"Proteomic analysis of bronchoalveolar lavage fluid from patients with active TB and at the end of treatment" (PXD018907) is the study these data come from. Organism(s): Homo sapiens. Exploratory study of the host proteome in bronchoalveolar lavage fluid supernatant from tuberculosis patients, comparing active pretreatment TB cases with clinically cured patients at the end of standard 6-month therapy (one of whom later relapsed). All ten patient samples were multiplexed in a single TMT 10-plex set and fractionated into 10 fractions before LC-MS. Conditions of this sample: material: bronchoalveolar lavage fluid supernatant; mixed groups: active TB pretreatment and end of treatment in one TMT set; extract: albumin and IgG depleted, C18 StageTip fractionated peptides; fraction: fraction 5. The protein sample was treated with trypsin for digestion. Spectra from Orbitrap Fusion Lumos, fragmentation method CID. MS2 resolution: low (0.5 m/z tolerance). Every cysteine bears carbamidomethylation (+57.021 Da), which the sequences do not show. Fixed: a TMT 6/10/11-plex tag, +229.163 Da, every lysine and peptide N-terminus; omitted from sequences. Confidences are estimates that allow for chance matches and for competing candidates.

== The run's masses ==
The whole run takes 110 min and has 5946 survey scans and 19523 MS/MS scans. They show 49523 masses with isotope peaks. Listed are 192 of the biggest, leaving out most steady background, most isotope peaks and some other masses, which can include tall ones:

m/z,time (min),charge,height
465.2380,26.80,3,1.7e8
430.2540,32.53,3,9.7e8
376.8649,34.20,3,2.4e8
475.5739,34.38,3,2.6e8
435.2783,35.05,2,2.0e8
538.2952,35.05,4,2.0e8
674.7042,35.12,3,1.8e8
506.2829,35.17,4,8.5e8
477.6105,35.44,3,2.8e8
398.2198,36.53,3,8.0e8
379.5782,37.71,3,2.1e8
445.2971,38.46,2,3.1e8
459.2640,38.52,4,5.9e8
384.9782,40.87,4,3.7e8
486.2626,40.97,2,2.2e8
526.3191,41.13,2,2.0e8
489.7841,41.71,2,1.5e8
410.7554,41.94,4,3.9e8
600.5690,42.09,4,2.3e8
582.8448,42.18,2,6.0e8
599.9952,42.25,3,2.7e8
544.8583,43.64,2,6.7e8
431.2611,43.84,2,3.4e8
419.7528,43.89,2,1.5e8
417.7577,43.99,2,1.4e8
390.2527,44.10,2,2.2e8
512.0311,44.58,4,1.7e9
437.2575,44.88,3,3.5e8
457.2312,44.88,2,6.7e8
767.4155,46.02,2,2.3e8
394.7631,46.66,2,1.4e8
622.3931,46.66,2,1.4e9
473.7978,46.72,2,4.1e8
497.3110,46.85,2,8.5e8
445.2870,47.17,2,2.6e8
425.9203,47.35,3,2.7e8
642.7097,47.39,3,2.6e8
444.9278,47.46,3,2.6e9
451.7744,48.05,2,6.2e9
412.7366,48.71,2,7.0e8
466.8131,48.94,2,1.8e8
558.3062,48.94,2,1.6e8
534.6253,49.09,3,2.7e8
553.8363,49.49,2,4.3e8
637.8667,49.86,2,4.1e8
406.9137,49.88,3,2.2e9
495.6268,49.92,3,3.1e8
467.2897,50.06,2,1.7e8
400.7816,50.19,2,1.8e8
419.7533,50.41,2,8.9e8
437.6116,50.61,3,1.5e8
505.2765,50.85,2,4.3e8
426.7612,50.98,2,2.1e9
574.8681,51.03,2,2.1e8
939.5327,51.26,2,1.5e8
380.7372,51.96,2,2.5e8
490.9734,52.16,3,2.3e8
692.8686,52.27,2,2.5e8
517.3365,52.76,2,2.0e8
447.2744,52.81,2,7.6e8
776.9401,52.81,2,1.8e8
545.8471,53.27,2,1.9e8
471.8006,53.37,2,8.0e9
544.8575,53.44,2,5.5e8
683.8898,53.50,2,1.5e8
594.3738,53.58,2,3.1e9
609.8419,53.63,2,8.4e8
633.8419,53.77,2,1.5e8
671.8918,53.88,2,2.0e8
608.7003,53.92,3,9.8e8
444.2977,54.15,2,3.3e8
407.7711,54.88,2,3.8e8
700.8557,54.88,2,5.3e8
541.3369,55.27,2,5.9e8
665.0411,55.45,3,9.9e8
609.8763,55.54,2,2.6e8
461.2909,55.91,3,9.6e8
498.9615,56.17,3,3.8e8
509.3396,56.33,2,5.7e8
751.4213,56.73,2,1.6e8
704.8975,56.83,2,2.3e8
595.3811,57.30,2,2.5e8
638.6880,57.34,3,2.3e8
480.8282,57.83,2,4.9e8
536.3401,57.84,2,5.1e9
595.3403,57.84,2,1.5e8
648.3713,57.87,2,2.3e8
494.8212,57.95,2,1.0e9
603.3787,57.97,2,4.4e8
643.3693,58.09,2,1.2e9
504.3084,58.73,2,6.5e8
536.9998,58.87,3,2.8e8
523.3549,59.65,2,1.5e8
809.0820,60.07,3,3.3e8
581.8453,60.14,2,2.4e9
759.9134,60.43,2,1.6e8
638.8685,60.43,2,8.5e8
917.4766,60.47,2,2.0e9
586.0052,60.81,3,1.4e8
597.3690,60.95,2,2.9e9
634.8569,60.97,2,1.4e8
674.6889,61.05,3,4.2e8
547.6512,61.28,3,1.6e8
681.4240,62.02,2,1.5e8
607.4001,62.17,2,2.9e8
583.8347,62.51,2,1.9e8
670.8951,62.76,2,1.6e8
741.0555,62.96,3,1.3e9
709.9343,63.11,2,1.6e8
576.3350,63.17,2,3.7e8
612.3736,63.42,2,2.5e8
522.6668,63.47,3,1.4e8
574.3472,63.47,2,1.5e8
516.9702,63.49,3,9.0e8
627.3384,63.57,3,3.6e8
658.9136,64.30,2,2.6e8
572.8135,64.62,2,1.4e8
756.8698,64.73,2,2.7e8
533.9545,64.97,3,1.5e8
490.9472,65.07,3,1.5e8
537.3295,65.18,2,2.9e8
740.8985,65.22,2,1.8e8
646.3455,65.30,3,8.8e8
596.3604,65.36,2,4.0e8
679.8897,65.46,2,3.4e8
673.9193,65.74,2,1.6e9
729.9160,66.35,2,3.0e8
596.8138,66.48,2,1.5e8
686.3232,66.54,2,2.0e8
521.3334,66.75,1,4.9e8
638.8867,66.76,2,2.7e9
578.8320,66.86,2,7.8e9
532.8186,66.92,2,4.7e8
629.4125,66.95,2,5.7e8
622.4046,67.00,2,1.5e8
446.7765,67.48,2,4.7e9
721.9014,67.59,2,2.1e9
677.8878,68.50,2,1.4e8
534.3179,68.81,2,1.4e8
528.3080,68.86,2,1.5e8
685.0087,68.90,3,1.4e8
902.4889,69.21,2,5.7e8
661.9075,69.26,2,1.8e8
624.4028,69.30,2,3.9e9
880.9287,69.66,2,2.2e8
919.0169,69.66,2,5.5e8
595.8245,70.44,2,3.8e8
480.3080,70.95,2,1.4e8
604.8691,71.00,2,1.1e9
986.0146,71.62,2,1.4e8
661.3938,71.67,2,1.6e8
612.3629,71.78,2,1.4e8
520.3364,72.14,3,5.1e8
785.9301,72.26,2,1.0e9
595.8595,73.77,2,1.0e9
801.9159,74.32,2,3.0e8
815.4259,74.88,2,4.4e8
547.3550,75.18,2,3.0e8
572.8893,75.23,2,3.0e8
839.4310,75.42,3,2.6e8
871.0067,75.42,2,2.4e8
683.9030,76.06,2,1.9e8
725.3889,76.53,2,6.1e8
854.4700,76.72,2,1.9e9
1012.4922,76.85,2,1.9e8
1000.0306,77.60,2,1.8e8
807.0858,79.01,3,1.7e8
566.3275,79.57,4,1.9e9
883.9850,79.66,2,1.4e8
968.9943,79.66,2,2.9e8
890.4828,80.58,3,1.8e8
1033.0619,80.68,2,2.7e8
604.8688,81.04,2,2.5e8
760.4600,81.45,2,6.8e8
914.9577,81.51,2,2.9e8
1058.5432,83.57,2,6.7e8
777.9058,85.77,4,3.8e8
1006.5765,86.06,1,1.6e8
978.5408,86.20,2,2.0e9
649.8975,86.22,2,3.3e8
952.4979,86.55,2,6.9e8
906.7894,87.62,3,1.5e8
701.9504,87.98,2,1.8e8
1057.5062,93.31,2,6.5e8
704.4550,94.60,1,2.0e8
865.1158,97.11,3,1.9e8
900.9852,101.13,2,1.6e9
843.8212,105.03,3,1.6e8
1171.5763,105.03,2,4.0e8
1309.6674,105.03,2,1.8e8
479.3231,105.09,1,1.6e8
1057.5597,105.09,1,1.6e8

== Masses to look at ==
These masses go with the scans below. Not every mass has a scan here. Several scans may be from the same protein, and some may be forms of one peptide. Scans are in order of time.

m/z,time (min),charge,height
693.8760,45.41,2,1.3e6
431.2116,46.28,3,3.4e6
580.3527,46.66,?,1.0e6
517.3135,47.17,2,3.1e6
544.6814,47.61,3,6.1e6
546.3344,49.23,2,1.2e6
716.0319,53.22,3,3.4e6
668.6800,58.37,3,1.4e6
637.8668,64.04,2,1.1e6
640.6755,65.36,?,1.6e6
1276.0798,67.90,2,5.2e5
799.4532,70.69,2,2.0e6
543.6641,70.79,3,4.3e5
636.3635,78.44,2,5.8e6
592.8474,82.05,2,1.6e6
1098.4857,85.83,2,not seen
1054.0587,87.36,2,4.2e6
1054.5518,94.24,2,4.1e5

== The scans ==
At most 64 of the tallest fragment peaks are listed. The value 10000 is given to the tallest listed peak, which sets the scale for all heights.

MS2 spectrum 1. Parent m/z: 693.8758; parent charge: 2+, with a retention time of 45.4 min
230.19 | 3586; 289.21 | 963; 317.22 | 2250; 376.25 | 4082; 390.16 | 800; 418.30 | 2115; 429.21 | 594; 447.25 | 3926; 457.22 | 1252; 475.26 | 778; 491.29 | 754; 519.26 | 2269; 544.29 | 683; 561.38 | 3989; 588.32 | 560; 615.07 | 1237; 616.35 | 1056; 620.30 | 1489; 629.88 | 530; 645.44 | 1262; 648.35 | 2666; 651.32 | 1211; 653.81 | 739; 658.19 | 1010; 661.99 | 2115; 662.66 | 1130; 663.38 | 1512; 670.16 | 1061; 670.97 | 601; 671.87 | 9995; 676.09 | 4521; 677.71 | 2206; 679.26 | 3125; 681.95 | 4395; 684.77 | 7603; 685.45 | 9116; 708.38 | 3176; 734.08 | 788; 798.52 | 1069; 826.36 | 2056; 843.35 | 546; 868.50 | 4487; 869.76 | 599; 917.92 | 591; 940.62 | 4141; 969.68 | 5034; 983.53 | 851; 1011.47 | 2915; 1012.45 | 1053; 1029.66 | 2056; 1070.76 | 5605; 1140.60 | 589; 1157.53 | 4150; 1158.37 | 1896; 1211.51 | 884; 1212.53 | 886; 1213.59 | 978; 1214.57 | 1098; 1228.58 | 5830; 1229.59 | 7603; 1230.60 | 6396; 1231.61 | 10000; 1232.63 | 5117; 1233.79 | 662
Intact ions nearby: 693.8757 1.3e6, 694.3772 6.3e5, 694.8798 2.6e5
Identified fragments: y1 376.25, y2 447.25, y3 561.38, y4 708.38, y5 868.50, y6 969.68, b1 317.22, b2 418.30, b3 519.26, b4 679.26, b5 826.36, b7 1011.47, y2-18 429.21, y3-17 544.29, a1 289.21, a2 390.16, a3 491.29, a4 651.32, a7 983.53, prec-18^2+ 684.77, b7 isotope 1012.45
Possible peptides:
#1 STTCFNAK | 99%

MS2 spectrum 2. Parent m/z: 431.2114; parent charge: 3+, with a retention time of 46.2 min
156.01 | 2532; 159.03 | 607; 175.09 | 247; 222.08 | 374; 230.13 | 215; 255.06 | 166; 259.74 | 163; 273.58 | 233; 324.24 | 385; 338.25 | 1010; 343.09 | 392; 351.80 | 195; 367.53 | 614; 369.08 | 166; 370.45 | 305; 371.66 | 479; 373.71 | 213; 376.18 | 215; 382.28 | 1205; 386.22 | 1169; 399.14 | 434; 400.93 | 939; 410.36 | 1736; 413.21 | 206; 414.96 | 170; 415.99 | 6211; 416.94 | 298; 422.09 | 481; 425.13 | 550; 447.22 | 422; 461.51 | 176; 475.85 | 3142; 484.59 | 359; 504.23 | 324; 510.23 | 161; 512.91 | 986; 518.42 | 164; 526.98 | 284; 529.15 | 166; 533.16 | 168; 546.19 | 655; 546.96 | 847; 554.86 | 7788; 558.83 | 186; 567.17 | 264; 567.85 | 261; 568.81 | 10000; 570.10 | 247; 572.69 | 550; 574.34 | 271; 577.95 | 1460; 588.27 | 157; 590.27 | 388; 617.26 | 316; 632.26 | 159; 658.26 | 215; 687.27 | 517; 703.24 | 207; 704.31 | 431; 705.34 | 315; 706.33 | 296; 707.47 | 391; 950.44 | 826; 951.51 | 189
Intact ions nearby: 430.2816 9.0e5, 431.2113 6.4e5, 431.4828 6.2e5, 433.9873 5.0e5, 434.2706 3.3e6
Identified fragments: y1 156.01, y3 399.14, y5 617.26, b1 386.22, b3^2+ 338.25, b5^2+ 447.22, b6 950.44, b6^2+ 475.85, b7^2+ 568.81, b3-17 658.26, immonium W 159.03, b6 isotope 951.51
Possible peptides:
#1 RCEAFGWH | 99%

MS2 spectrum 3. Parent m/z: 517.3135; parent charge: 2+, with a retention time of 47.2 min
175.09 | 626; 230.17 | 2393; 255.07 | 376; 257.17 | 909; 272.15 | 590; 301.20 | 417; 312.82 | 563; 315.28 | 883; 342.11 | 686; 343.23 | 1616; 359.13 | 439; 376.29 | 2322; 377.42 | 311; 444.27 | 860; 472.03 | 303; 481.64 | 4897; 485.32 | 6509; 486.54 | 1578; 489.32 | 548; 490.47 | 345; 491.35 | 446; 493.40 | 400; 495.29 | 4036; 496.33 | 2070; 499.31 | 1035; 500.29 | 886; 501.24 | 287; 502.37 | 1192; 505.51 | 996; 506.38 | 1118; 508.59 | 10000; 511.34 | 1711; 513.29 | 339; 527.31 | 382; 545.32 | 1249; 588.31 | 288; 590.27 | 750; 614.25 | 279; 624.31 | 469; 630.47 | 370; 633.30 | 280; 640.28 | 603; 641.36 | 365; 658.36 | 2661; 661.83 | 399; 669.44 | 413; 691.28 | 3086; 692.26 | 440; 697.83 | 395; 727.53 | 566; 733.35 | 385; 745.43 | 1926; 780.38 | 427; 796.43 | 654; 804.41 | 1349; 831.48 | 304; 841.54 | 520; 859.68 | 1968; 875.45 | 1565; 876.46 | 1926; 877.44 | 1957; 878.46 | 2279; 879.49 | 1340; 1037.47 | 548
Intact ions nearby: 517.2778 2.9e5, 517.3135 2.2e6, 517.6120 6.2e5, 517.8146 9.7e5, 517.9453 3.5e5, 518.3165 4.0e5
Identified fragments: y1 175.09, y3 376.29, y4 489.32, y5 590.27, y6 691.28, b1 343.23, b2 444.27, b3 545.32, b4 658.36, b5 745.43, y2-17 272.15, y3-17 359.13, b3-18 527.31, b5-18 727.53, b6-18 841.54, a1 315.28, a4 630.47, a6 831.48, prec-18^2+ 508.59, y3 isotope 377.42, y6 isotope 692.26
Possible peptides:
#1 LTTLSNR | 99%

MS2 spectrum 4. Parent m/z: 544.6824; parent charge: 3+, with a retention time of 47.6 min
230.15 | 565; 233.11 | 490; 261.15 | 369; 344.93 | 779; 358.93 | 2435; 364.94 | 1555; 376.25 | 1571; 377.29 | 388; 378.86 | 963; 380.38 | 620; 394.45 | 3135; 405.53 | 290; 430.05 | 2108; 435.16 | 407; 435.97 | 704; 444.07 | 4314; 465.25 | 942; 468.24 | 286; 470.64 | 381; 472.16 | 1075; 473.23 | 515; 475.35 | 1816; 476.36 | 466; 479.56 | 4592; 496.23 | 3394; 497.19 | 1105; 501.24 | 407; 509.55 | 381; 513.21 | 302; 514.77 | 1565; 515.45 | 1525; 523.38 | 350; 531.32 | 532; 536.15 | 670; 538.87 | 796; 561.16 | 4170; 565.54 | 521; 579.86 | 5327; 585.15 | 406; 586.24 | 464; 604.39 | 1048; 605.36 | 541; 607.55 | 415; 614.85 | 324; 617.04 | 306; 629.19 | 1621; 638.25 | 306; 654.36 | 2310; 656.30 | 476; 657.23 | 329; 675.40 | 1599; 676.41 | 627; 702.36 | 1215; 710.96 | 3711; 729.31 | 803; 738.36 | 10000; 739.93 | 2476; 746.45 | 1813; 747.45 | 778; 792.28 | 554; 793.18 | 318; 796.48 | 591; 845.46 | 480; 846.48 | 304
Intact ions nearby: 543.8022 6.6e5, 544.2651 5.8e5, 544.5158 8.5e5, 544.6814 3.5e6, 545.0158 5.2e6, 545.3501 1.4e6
Identified fragments: y1 376.25, y2 475.35, y3 604.39, y4 675.40, y5 746.45, y6 845.46, y8^2+ 523.38, b2^2+ 358.93, b3^2+ 394.45, b4^2+ 444.07, b5^2+ 479.56, b8^2+ 629.19, y5-18^2+ 364.94, y1 isotope 377.29, y2 isotope 476.36, y3 isotope 605.36, y4 isotope 676.41, y5 isotope 747.45, y6 isotope 846.48
Possible peptides:
#1 KEAVAAEVK | 99%

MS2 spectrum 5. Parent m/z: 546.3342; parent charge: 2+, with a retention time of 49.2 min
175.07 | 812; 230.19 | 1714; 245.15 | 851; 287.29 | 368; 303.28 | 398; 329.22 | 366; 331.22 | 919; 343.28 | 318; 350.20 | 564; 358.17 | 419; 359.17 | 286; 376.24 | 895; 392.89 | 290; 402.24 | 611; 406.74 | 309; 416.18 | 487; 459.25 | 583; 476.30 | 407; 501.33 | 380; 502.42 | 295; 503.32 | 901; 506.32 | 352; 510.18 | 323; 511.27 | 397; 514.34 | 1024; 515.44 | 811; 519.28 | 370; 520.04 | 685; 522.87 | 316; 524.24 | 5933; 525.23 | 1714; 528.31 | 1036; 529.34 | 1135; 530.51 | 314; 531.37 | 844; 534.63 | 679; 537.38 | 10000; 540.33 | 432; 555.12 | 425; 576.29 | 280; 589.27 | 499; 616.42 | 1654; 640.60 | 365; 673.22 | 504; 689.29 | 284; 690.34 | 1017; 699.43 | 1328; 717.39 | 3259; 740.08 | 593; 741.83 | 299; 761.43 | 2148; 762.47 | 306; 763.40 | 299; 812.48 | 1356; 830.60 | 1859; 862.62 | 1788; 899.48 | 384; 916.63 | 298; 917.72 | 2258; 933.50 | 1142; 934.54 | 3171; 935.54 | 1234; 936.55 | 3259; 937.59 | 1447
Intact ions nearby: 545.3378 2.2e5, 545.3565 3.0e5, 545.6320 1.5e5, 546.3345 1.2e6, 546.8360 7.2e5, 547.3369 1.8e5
Identified fragments: y1 175.07, y4 476.30, y6 690.34, y7 761.43, b1 331.22, b2 402.24, b3 503.32, b4 616.42, b5 717.39, b6 830.60, y2-17 245.15, y3-17 358.17, y4-17 459.25, b5-18 699.43, b6-18 812.48, b7-18 899.48, a1 303.28, prec-18^2+ 537.38, y7 isotope 762.47
Possible peptides:
#1 TATLTISR | 99%

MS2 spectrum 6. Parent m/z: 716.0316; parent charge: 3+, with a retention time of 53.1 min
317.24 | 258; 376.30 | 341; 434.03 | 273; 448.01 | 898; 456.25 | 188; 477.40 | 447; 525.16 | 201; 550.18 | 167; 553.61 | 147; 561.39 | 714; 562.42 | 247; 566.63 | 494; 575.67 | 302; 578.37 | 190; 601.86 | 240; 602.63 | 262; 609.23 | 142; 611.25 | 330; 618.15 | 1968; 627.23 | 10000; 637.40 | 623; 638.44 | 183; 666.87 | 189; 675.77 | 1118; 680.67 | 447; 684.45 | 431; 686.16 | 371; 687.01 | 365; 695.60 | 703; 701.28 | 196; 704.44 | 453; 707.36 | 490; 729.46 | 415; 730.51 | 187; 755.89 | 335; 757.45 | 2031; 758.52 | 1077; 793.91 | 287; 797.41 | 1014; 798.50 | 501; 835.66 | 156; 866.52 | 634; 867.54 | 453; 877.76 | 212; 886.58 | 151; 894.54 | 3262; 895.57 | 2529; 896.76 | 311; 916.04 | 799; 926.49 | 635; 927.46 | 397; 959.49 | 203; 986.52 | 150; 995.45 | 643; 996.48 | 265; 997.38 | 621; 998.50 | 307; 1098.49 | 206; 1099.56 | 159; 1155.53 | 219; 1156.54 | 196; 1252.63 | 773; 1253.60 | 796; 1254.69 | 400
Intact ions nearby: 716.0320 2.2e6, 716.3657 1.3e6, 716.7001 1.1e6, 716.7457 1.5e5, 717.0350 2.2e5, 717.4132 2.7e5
Identified fragments: y1 376.30, y2 477.40, y3 637.40, y4 797.41, y5 926.49, y7 1098.49, y8 1155.53, y9 1252.63, y9^2+ 627.23, y10^2+ 695.60, b1 317.24, b3 561.39, b5 757.45, b6 894.54, b6^2+ 448.01, b11^2+ 675.77, a5 729.46, y9-18^2+ or y9-17^2+ 618.15, b3 isotope 562.42, y3 isotope 638.44, b5 isotope 758.52, y4 isotope 798.50, y5 isotope 927.46, y7 isotope 1099.56, y8 isotope 1156.54
Possible peptides:
#1 SPFPVHPGTAECCTK | 99%

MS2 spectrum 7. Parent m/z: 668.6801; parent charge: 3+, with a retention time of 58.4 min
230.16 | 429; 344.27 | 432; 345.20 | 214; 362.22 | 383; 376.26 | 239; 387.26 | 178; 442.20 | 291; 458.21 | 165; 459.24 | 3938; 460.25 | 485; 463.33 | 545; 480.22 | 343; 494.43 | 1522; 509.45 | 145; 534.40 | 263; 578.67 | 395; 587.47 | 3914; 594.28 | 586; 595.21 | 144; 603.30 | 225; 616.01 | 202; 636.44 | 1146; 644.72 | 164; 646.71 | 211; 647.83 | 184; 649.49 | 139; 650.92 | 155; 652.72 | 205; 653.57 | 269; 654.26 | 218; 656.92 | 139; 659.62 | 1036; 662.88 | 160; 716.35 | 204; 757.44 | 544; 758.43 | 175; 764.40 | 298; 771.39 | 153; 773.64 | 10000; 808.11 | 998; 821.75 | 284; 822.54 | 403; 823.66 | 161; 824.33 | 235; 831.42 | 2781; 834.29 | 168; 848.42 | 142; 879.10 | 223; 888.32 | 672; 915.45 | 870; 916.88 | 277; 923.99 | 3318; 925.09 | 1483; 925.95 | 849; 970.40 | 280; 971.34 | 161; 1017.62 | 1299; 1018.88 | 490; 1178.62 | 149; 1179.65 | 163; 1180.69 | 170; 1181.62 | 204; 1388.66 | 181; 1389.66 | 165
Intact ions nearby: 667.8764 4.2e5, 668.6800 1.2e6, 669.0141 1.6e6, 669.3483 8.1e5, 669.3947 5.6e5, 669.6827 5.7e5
Identified fragments: y1 376.26, y2 463.33, y3 594.28, y4 757.44, y6 1017.62, y7^2+ 587.47, y11^2+ 773.64, b1 344.27, b2 459.24, b4 603.30, b5 716.35, b6 831.42, b7^2+ 494.43, y11-18^2+ 764.40, b2-17 442.20, b2 isotope 460.25, y3 isotope 595.21, y4 isotope 758.43
Possible peptides:
#1 NN(+0.98)GSLDRPYYMSK | 98%

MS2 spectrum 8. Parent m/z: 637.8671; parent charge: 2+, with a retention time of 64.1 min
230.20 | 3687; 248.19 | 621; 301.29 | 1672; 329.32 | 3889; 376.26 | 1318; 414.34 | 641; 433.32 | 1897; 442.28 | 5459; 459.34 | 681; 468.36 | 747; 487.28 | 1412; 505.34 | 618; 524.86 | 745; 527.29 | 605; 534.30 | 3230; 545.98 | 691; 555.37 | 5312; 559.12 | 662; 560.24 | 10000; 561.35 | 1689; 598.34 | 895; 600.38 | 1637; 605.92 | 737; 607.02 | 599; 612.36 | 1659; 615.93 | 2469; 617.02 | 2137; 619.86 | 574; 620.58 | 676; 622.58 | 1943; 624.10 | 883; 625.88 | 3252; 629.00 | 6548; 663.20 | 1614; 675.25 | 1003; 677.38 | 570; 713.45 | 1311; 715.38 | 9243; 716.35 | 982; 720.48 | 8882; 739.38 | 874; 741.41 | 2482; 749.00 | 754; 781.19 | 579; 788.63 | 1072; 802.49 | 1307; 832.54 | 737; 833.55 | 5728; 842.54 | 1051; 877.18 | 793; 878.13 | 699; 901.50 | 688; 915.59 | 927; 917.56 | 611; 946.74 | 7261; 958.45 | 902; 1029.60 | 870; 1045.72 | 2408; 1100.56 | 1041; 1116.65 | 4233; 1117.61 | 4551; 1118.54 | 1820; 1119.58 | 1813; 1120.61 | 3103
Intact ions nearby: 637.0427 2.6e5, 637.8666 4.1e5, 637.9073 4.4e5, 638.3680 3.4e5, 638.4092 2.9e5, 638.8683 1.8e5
Identified fragments: y5 560.24, y6 675.25, y7 788.63, y8 901.50, y9 958.45, b3 487.28, b4 600.38, b5 715.38, b6 802.49, b7 915.59, b8 1029.60, b9 1100.56, a3 459.34, prec-18^2+ 629.00, y5 isotope 561.35, b5 isotope 716.35
Possible peptides:
#1 SGLIDSLNAR | 99%

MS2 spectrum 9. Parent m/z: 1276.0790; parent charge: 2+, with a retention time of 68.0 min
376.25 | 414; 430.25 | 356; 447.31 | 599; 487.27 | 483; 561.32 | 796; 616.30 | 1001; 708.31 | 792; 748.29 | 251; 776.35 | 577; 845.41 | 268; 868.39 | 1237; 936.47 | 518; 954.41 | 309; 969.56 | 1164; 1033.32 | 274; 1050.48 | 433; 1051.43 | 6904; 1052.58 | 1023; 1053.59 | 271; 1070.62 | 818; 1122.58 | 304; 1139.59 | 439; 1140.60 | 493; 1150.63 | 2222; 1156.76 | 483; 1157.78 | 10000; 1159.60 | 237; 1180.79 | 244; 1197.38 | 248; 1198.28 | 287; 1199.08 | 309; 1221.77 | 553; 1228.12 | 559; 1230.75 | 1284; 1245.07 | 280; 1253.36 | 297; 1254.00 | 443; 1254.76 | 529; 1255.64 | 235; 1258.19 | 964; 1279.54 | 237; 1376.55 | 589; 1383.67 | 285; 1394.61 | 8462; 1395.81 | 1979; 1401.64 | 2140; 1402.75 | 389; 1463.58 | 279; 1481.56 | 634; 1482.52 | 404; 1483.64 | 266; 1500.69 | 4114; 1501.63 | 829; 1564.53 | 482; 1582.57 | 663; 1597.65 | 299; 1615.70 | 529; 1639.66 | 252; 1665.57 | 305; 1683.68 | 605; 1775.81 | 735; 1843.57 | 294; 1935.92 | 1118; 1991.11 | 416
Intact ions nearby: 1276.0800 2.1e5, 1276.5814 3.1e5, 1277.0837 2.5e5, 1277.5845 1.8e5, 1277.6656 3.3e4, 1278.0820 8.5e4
Relative to scan 1, the neutral mass is about 1164.41 Da heavier. Shared peaks include that scan's y1, y2, y3, y4, y5 and y6. Shifted by that mass: that scan's b1 to 1481.56 (b11 here), b2 to 1582.57 (b12 here), b3 to 1683.68 (b13 here), b4 to 1843.57 (b14 here).
Identified fragments: y1 376.25, y2 447.31, y3 561.32, y4 708.31, y5 868.39, y6 969.56, y7 1070.62, y8 1157.78, y10 1401.64, y11 1500.69, y12 1615.70, y13 1775.81, y14 1935.92, b3 487.27, b4 616.30, b5 776.35, b6 936.47, b7 1051.43, b8 1150.63, b9 1279.54, b10 1394.61, b11 1481.56, b12 1582.57, b13 1683.68, b14 1843.57, y8-18 1139.59, y8-17 1140.60, y10-18 1383.67, y12-18 1597.65, b7-18 1033.32, b10-18 1376.55, b11-18 1463.58, b12-18 1564.53, a5 748.29, a8 1122.58, y10 isotope 1402.75, b11 isotope 1482.52, y11 isotope 1501.63
Possible peptides:
#1 SLGECCDVEDSTTCFNAK | 99%

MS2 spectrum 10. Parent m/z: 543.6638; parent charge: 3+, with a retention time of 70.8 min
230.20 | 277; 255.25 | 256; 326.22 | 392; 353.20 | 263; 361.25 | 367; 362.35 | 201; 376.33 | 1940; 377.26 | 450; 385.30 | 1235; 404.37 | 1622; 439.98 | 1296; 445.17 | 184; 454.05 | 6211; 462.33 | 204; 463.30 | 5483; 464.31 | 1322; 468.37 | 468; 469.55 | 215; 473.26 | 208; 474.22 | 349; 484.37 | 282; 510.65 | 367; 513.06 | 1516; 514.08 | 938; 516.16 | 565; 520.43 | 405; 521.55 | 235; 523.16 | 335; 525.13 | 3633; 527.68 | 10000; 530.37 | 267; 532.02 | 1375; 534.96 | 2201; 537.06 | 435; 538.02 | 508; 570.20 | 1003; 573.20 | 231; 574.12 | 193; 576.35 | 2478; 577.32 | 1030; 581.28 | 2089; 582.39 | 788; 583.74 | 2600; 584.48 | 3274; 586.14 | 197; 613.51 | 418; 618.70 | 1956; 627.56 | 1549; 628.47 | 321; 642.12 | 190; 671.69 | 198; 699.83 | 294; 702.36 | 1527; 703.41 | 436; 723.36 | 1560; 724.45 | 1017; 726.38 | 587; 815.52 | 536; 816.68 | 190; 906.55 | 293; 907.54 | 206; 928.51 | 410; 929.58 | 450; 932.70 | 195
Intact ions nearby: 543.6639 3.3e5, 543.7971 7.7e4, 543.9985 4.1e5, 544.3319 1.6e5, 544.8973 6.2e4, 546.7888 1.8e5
Identified fragments: y1 376.33, y2 463.30, y3 576.35, y4 723.36, y7^2+ 525.13, b2 468.37, b5^2+ 404.37, b6 906.55, b6^2+ 454.05, b7^2+ 527.68, b8^2+ 583.74, b9^2+ 627.56, b3 or y8^2+ 581.28, y1 isotope 377.26, y2 isotope 464.31, y3 isotope 577.32, b6 isotope 907.54
Possible peptides:
#1 THLPEVFLSK | 99%

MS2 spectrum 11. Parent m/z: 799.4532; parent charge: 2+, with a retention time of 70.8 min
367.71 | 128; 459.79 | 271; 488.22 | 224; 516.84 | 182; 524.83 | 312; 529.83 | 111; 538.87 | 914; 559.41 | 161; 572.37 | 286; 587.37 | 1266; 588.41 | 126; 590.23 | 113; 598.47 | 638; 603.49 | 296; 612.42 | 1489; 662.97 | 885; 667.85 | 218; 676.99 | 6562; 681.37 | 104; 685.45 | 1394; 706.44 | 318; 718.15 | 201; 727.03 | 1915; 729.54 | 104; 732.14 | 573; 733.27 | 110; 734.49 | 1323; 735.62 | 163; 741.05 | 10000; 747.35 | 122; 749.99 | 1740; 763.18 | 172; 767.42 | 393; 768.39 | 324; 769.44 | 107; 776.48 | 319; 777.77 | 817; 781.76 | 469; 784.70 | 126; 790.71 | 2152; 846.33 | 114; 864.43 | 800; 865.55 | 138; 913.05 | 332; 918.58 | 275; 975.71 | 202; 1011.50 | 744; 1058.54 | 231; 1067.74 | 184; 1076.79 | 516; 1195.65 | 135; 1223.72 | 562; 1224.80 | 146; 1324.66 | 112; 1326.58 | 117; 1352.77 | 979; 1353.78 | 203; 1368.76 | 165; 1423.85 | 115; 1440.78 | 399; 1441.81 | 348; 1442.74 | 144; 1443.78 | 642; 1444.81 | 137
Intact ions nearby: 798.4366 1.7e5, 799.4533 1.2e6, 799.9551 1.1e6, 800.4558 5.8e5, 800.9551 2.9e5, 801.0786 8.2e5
Identified fragments: y7 767.42, y8 864.43, y9 1011.50, b1 587.37, b2 734.49, b4 918.58, b5 975.71, b6 1076.79, b6^2+ 538.87, b7 1223.72, b7^2+ 612.42, b8 1352.77, b8^2+ 676.99, b9^2+ 741.05, b6-18 1058.54, a2 706.44, prec-18^2+ 790.71, b1 isotope 588.41, b2 isotope 735.62, y8 isotope 865.55, b7 isotope 1224.80, b8 isotope 1353.78
Possible peptides:
#1 KFPSGTFEQV | 99%

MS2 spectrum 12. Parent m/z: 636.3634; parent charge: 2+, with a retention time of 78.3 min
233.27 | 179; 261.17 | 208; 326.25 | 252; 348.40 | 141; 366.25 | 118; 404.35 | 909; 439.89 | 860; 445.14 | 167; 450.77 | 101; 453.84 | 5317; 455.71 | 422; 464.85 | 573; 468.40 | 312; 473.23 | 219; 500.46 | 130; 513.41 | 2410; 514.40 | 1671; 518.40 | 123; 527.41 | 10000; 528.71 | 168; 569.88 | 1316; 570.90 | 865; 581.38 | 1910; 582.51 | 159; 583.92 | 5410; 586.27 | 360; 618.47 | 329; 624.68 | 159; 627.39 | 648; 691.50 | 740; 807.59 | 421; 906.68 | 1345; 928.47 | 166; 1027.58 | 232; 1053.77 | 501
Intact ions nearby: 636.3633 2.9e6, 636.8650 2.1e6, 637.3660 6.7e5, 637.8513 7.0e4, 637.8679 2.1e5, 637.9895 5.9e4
Against scan 10, this peptide measures about 357.26 Da lighter. Shared peaks include that scan's b2, b5^2+, b6, b6^2+, b7^2+ and b8^2+.
Identified fragments: y6 691.50, b2 468.40, b3 581.38, b5 807.59, b5^2+ 404.35, b6 906.68, b6^2+ 453.84, b7 1053.77, b7^2+ 527.41, b8^2+ 583.92, prec-18^2+ 627.39, b3 isotope 582.51
Possible peptides:
#1 THLPEVFLS | 99%

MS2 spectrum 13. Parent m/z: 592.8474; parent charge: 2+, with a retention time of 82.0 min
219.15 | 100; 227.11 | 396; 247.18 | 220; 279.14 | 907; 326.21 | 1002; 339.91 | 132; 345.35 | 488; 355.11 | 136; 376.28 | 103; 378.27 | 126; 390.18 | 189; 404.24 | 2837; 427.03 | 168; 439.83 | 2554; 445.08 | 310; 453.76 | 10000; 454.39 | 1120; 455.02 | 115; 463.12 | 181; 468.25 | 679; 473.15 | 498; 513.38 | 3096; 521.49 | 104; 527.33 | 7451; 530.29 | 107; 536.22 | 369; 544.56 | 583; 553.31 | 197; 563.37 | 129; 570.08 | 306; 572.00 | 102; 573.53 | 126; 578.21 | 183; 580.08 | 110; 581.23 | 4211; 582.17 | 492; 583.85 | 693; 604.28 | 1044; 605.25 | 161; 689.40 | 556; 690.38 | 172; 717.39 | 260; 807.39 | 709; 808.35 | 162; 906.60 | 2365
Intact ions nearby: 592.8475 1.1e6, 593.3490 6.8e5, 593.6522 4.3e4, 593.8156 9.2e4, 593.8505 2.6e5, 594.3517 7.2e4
Compared with scan 12, the neutral mass is about 87.03 Da lighter. Recurring here: that scan's b2, b3, b5, b5^2+, b6, b6^2+ and b7^2+. Shifted by that mass: that scan's y6 to 604.28 (y5 here).
Identified fragments: y2 279.14, y5 604.28, y6 717.39, b2 468.25, b3 581.23, b5 807.39, b5^2+ 404.24, b6 906.60, b6^2+ 453.76, b7^2+ 527.33, prec-18^2+ 583.85, b3 isotope 582.17, y5 isotope 605.25, b5 isotope 808.35
Possible peptides:
#1 THLPEVFL | 99%

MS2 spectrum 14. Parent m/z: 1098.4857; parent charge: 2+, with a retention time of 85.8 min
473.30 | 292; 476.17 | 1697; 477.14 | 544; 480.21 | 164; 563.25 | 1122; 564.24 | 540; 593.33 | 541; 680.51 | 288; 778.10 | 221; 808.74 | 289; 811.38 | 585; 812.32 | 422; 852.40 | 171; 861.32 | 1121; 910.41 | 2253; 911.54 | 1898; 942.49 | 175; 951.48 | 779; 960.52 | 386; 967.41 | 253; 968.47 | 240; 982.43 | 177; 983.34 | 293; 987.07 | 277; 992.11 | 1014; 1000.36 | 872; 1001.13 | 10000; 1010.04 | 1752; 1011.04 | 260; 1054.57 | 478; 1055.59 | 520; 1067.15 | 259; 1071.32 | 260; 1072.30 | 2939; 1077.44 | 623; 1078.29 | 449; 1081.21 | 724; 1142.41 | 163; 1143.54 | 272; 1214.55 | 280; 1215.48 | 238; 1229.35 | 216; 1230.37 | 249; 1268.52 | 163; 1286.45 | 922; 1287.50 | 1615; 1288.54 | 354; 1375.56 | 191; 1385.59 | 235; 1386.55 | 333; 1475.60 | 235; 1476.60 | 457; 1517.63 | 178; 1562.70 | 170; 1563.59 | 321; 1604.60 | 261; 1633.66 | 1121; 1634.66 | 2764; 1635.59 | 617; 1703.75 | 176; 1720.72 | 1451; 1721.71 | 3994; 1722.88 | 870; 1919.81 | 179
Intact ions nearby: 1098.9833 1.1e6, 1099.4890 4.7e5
Identified fragments: y4 476.17, y5 563.25, y10 1142.41, y11 1229.35, y12 1286.45, y13 1385.59, b2 480.21, b3 593.33, b4 680.51, b5 811.38, b6 910.41, b7 967.41, b8 1054.57, b9 1214.55, b11 1475.60, b12 1562.70, b13 1633.66, b14 1720.72, y12-18 1268.52, y4 isotope 477.14, y5 isotope 564.24, b9 isotope 1215.48
Possible peptides:
#1 SYLSMVGSCCTSASPTVC | 99%

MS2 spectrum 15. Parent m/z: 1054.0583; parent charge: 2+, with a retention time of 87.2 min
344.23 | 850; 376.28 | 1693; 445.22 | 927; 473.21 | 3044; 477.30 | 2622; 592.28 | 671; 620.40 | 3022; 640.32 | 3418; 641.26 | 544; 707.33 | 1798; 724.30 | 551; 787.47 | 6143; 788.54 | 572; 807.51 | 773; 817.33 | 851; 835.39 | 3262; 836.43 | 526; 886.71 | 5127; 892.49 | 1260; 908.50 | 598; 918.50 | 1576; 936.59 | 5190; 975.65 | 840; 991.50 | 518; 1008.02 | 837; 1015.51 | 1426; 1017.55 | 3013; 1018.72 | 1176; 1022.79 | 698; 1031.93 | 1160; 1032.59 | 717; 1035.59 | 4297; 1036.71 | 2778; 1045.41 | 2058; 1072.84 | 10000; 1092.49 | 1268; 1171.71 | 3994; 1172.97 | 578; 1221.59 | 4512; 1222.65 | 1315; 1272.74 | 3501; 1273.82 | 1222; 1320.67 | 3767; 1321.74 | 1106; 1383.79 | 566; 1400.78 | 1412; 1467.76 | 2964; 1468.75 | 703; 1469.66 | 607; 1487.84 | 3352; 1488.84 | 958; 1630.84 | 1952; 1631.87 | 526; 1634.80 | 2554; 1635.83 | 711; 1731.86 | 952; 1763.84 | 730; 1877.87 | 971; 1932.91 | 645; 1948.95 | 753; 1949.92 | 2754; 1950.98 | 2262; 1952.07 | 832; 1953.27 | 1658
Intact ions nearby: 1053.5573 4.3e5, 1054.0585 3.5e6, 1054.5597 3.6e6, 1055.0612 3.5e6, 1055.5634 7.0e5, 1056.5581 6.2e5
Identified fragments: y1 376.28, y2 477.30, y3 640.32, y4 787.47, y5 886.71, y6 1015.51, y7 1072.84, y8 1171.71, y9 1272.74, y10 1400.78, y11 1487.84, y12 1634.80, y13 1763.84, b1 344.23, b2 473.21, b3 620.40, b4 707.33, b5 835.39, b6 936.59, b7 1035.59, b8 1092.49, b9 1221.59, b10 1320.67, b11 1467.76, b12 1630.84, b13 1731.86, y10-17 1383.79, b5-18 817.33, b6-18 918.50, b7-18 1017.55, a2 445.22, a3 592.28, a5 807.51, a6 908.50, prec-18^2+ 1045.41, y3 isotope 641.26, y4 isotope 788.54, b5 isotope 836.43, b7-18 isotope 1018.72, b7 isotope 1036.71, b9 isotope 1222.65, y9 isotope 1273.82, b10 isotope 1321.74, b11 isotope 1468.75, y11 isotope 1488.84, b12 isotope 1631.87, y12 isotope 1635.83
Possible peptides:
#1 NEFSQTVGEVFYTK | 99%

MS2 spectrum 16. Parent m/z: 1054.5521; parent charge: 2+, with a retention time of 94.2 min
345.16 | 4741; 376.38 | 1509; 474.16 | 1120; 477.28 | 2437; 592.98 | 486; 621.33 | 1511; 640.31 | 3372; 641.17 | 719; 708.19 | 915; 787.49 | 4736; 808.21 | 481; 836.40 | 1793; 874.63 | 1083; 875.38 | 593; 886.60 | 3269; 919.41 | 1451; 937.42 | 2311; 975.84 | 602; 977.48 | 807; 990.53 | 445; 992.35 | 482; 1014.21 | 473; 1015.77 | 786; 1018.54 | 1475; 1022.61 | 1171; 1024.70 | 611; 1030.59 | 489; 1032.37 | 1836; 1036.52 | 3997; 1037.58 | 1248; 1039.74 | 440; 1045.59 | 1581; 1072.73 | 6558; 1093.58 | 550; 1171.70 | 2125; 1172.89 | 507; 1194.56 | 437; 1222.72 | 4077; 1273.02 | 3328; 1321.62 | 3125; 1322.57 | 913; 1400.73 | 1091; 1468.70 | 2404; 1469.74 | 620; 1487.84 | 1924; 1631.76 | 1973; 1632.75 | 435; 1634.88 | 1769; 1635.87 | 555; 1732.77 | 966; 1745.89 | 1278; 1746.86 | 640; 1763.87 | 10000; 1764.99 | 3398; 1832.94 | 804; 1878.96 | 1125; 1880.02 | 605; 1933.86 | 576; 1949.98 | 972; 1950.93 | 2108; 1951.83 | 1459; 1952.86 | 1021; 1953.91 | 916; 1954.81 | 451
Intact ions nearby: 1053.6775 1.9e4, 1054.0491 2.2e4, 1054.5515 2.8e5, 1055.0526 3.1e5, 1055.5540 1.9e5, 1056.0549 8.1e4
Relative to scan 15, the neutral mass is about 0.99 Da heavier. The peaks in common include that scan's y5, y6, y7, y8, y10, y11, y12 and y13.
Identified fragments: y1 376.38, y2 477.28, y3 640.31, y4 787.49, y5 886.60, y6 1015.77, y7 1072.73, y8 1171.70, y10 1400.73, y11 1487.84, y12 1634.88, y13 1763.87, b1 345.16, b2 474.16, b3 621.33, b4 708.19, b5 836.40, b6 937.42, b7 1036.52, b8 1093.58, b9 1222.72, b10 1321.62, b11 1468.70, b12 1631.76, b13 1732.77, y13-18 1745.89, b6-18 919.41, b7-18 1018.54, a9 1194.56, prec-18^2+ 1045.59, y3 isotope 641.17, b7 isotope 1037.58, y8 isotope 1172.89, b10 isotope 1322.57, b12 isotope 1632.75, y12 isotope 1635.87, y13 isotope 1764.99
Possible peptides:
#1 N(+0.98)EFSQTVGEVFYTK | 99%

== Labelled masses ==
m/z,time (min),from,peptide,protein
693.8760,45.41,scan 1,STTCFNAK,GC
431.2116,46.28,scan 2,RCEAFGWH,TKT
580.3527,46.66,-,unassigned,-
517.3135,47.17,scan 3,LTTLSNR,GC
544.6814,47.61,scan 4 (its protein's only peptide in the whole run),KEAVAAEVK,HMGN5 (rests on one peptide)
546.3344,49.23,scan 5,TATLTISR,IGLV3-9 (or a close relative)
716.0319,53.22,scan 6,SPFPVHPGTAECCTK,GC
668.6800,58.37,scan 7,NN(+0.98)GSLDRPYYMSK,SLC44A4
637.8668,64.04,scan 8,SGLIDSLNAR,SLC44A4
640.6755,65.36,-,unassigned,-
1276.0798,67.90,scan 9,SLGECCDVEDSTTCFNAK,GC
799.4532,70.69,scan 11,KFPSGTFEQV,GC
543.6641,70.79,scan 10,THLPEVFLSK,GC
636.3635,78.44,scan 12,THLPEVFLS,GC
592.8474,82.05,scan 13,THLPEVFL,GC
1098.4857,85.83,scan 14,SYLSMVGSCCTSASPTVC,GC
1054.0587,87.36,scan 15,NEFSQTVGEVFYTK,SLC44A4
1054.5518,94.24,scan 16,N(+0.98)EFSQTVGEVFYTK,SLC44A4

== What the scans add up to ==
- Scans 1, 3, 6, 9, 10, 11, 12, 13 and 14: 9 peptides of Vitamin D-binding protein (GC, P02774). These scans cover residues 51-60, 100-114, 181-198, 212-218, 354-363 and 371-388 of its 474 residues.
- Scans 7, 8, 15 and 16: 3 peptides of Choline transporter-like protein 4 (SLC44A4, Q53GD3). These scans cover residues 130-143, 206-215 and 677-689 of its 710 residues.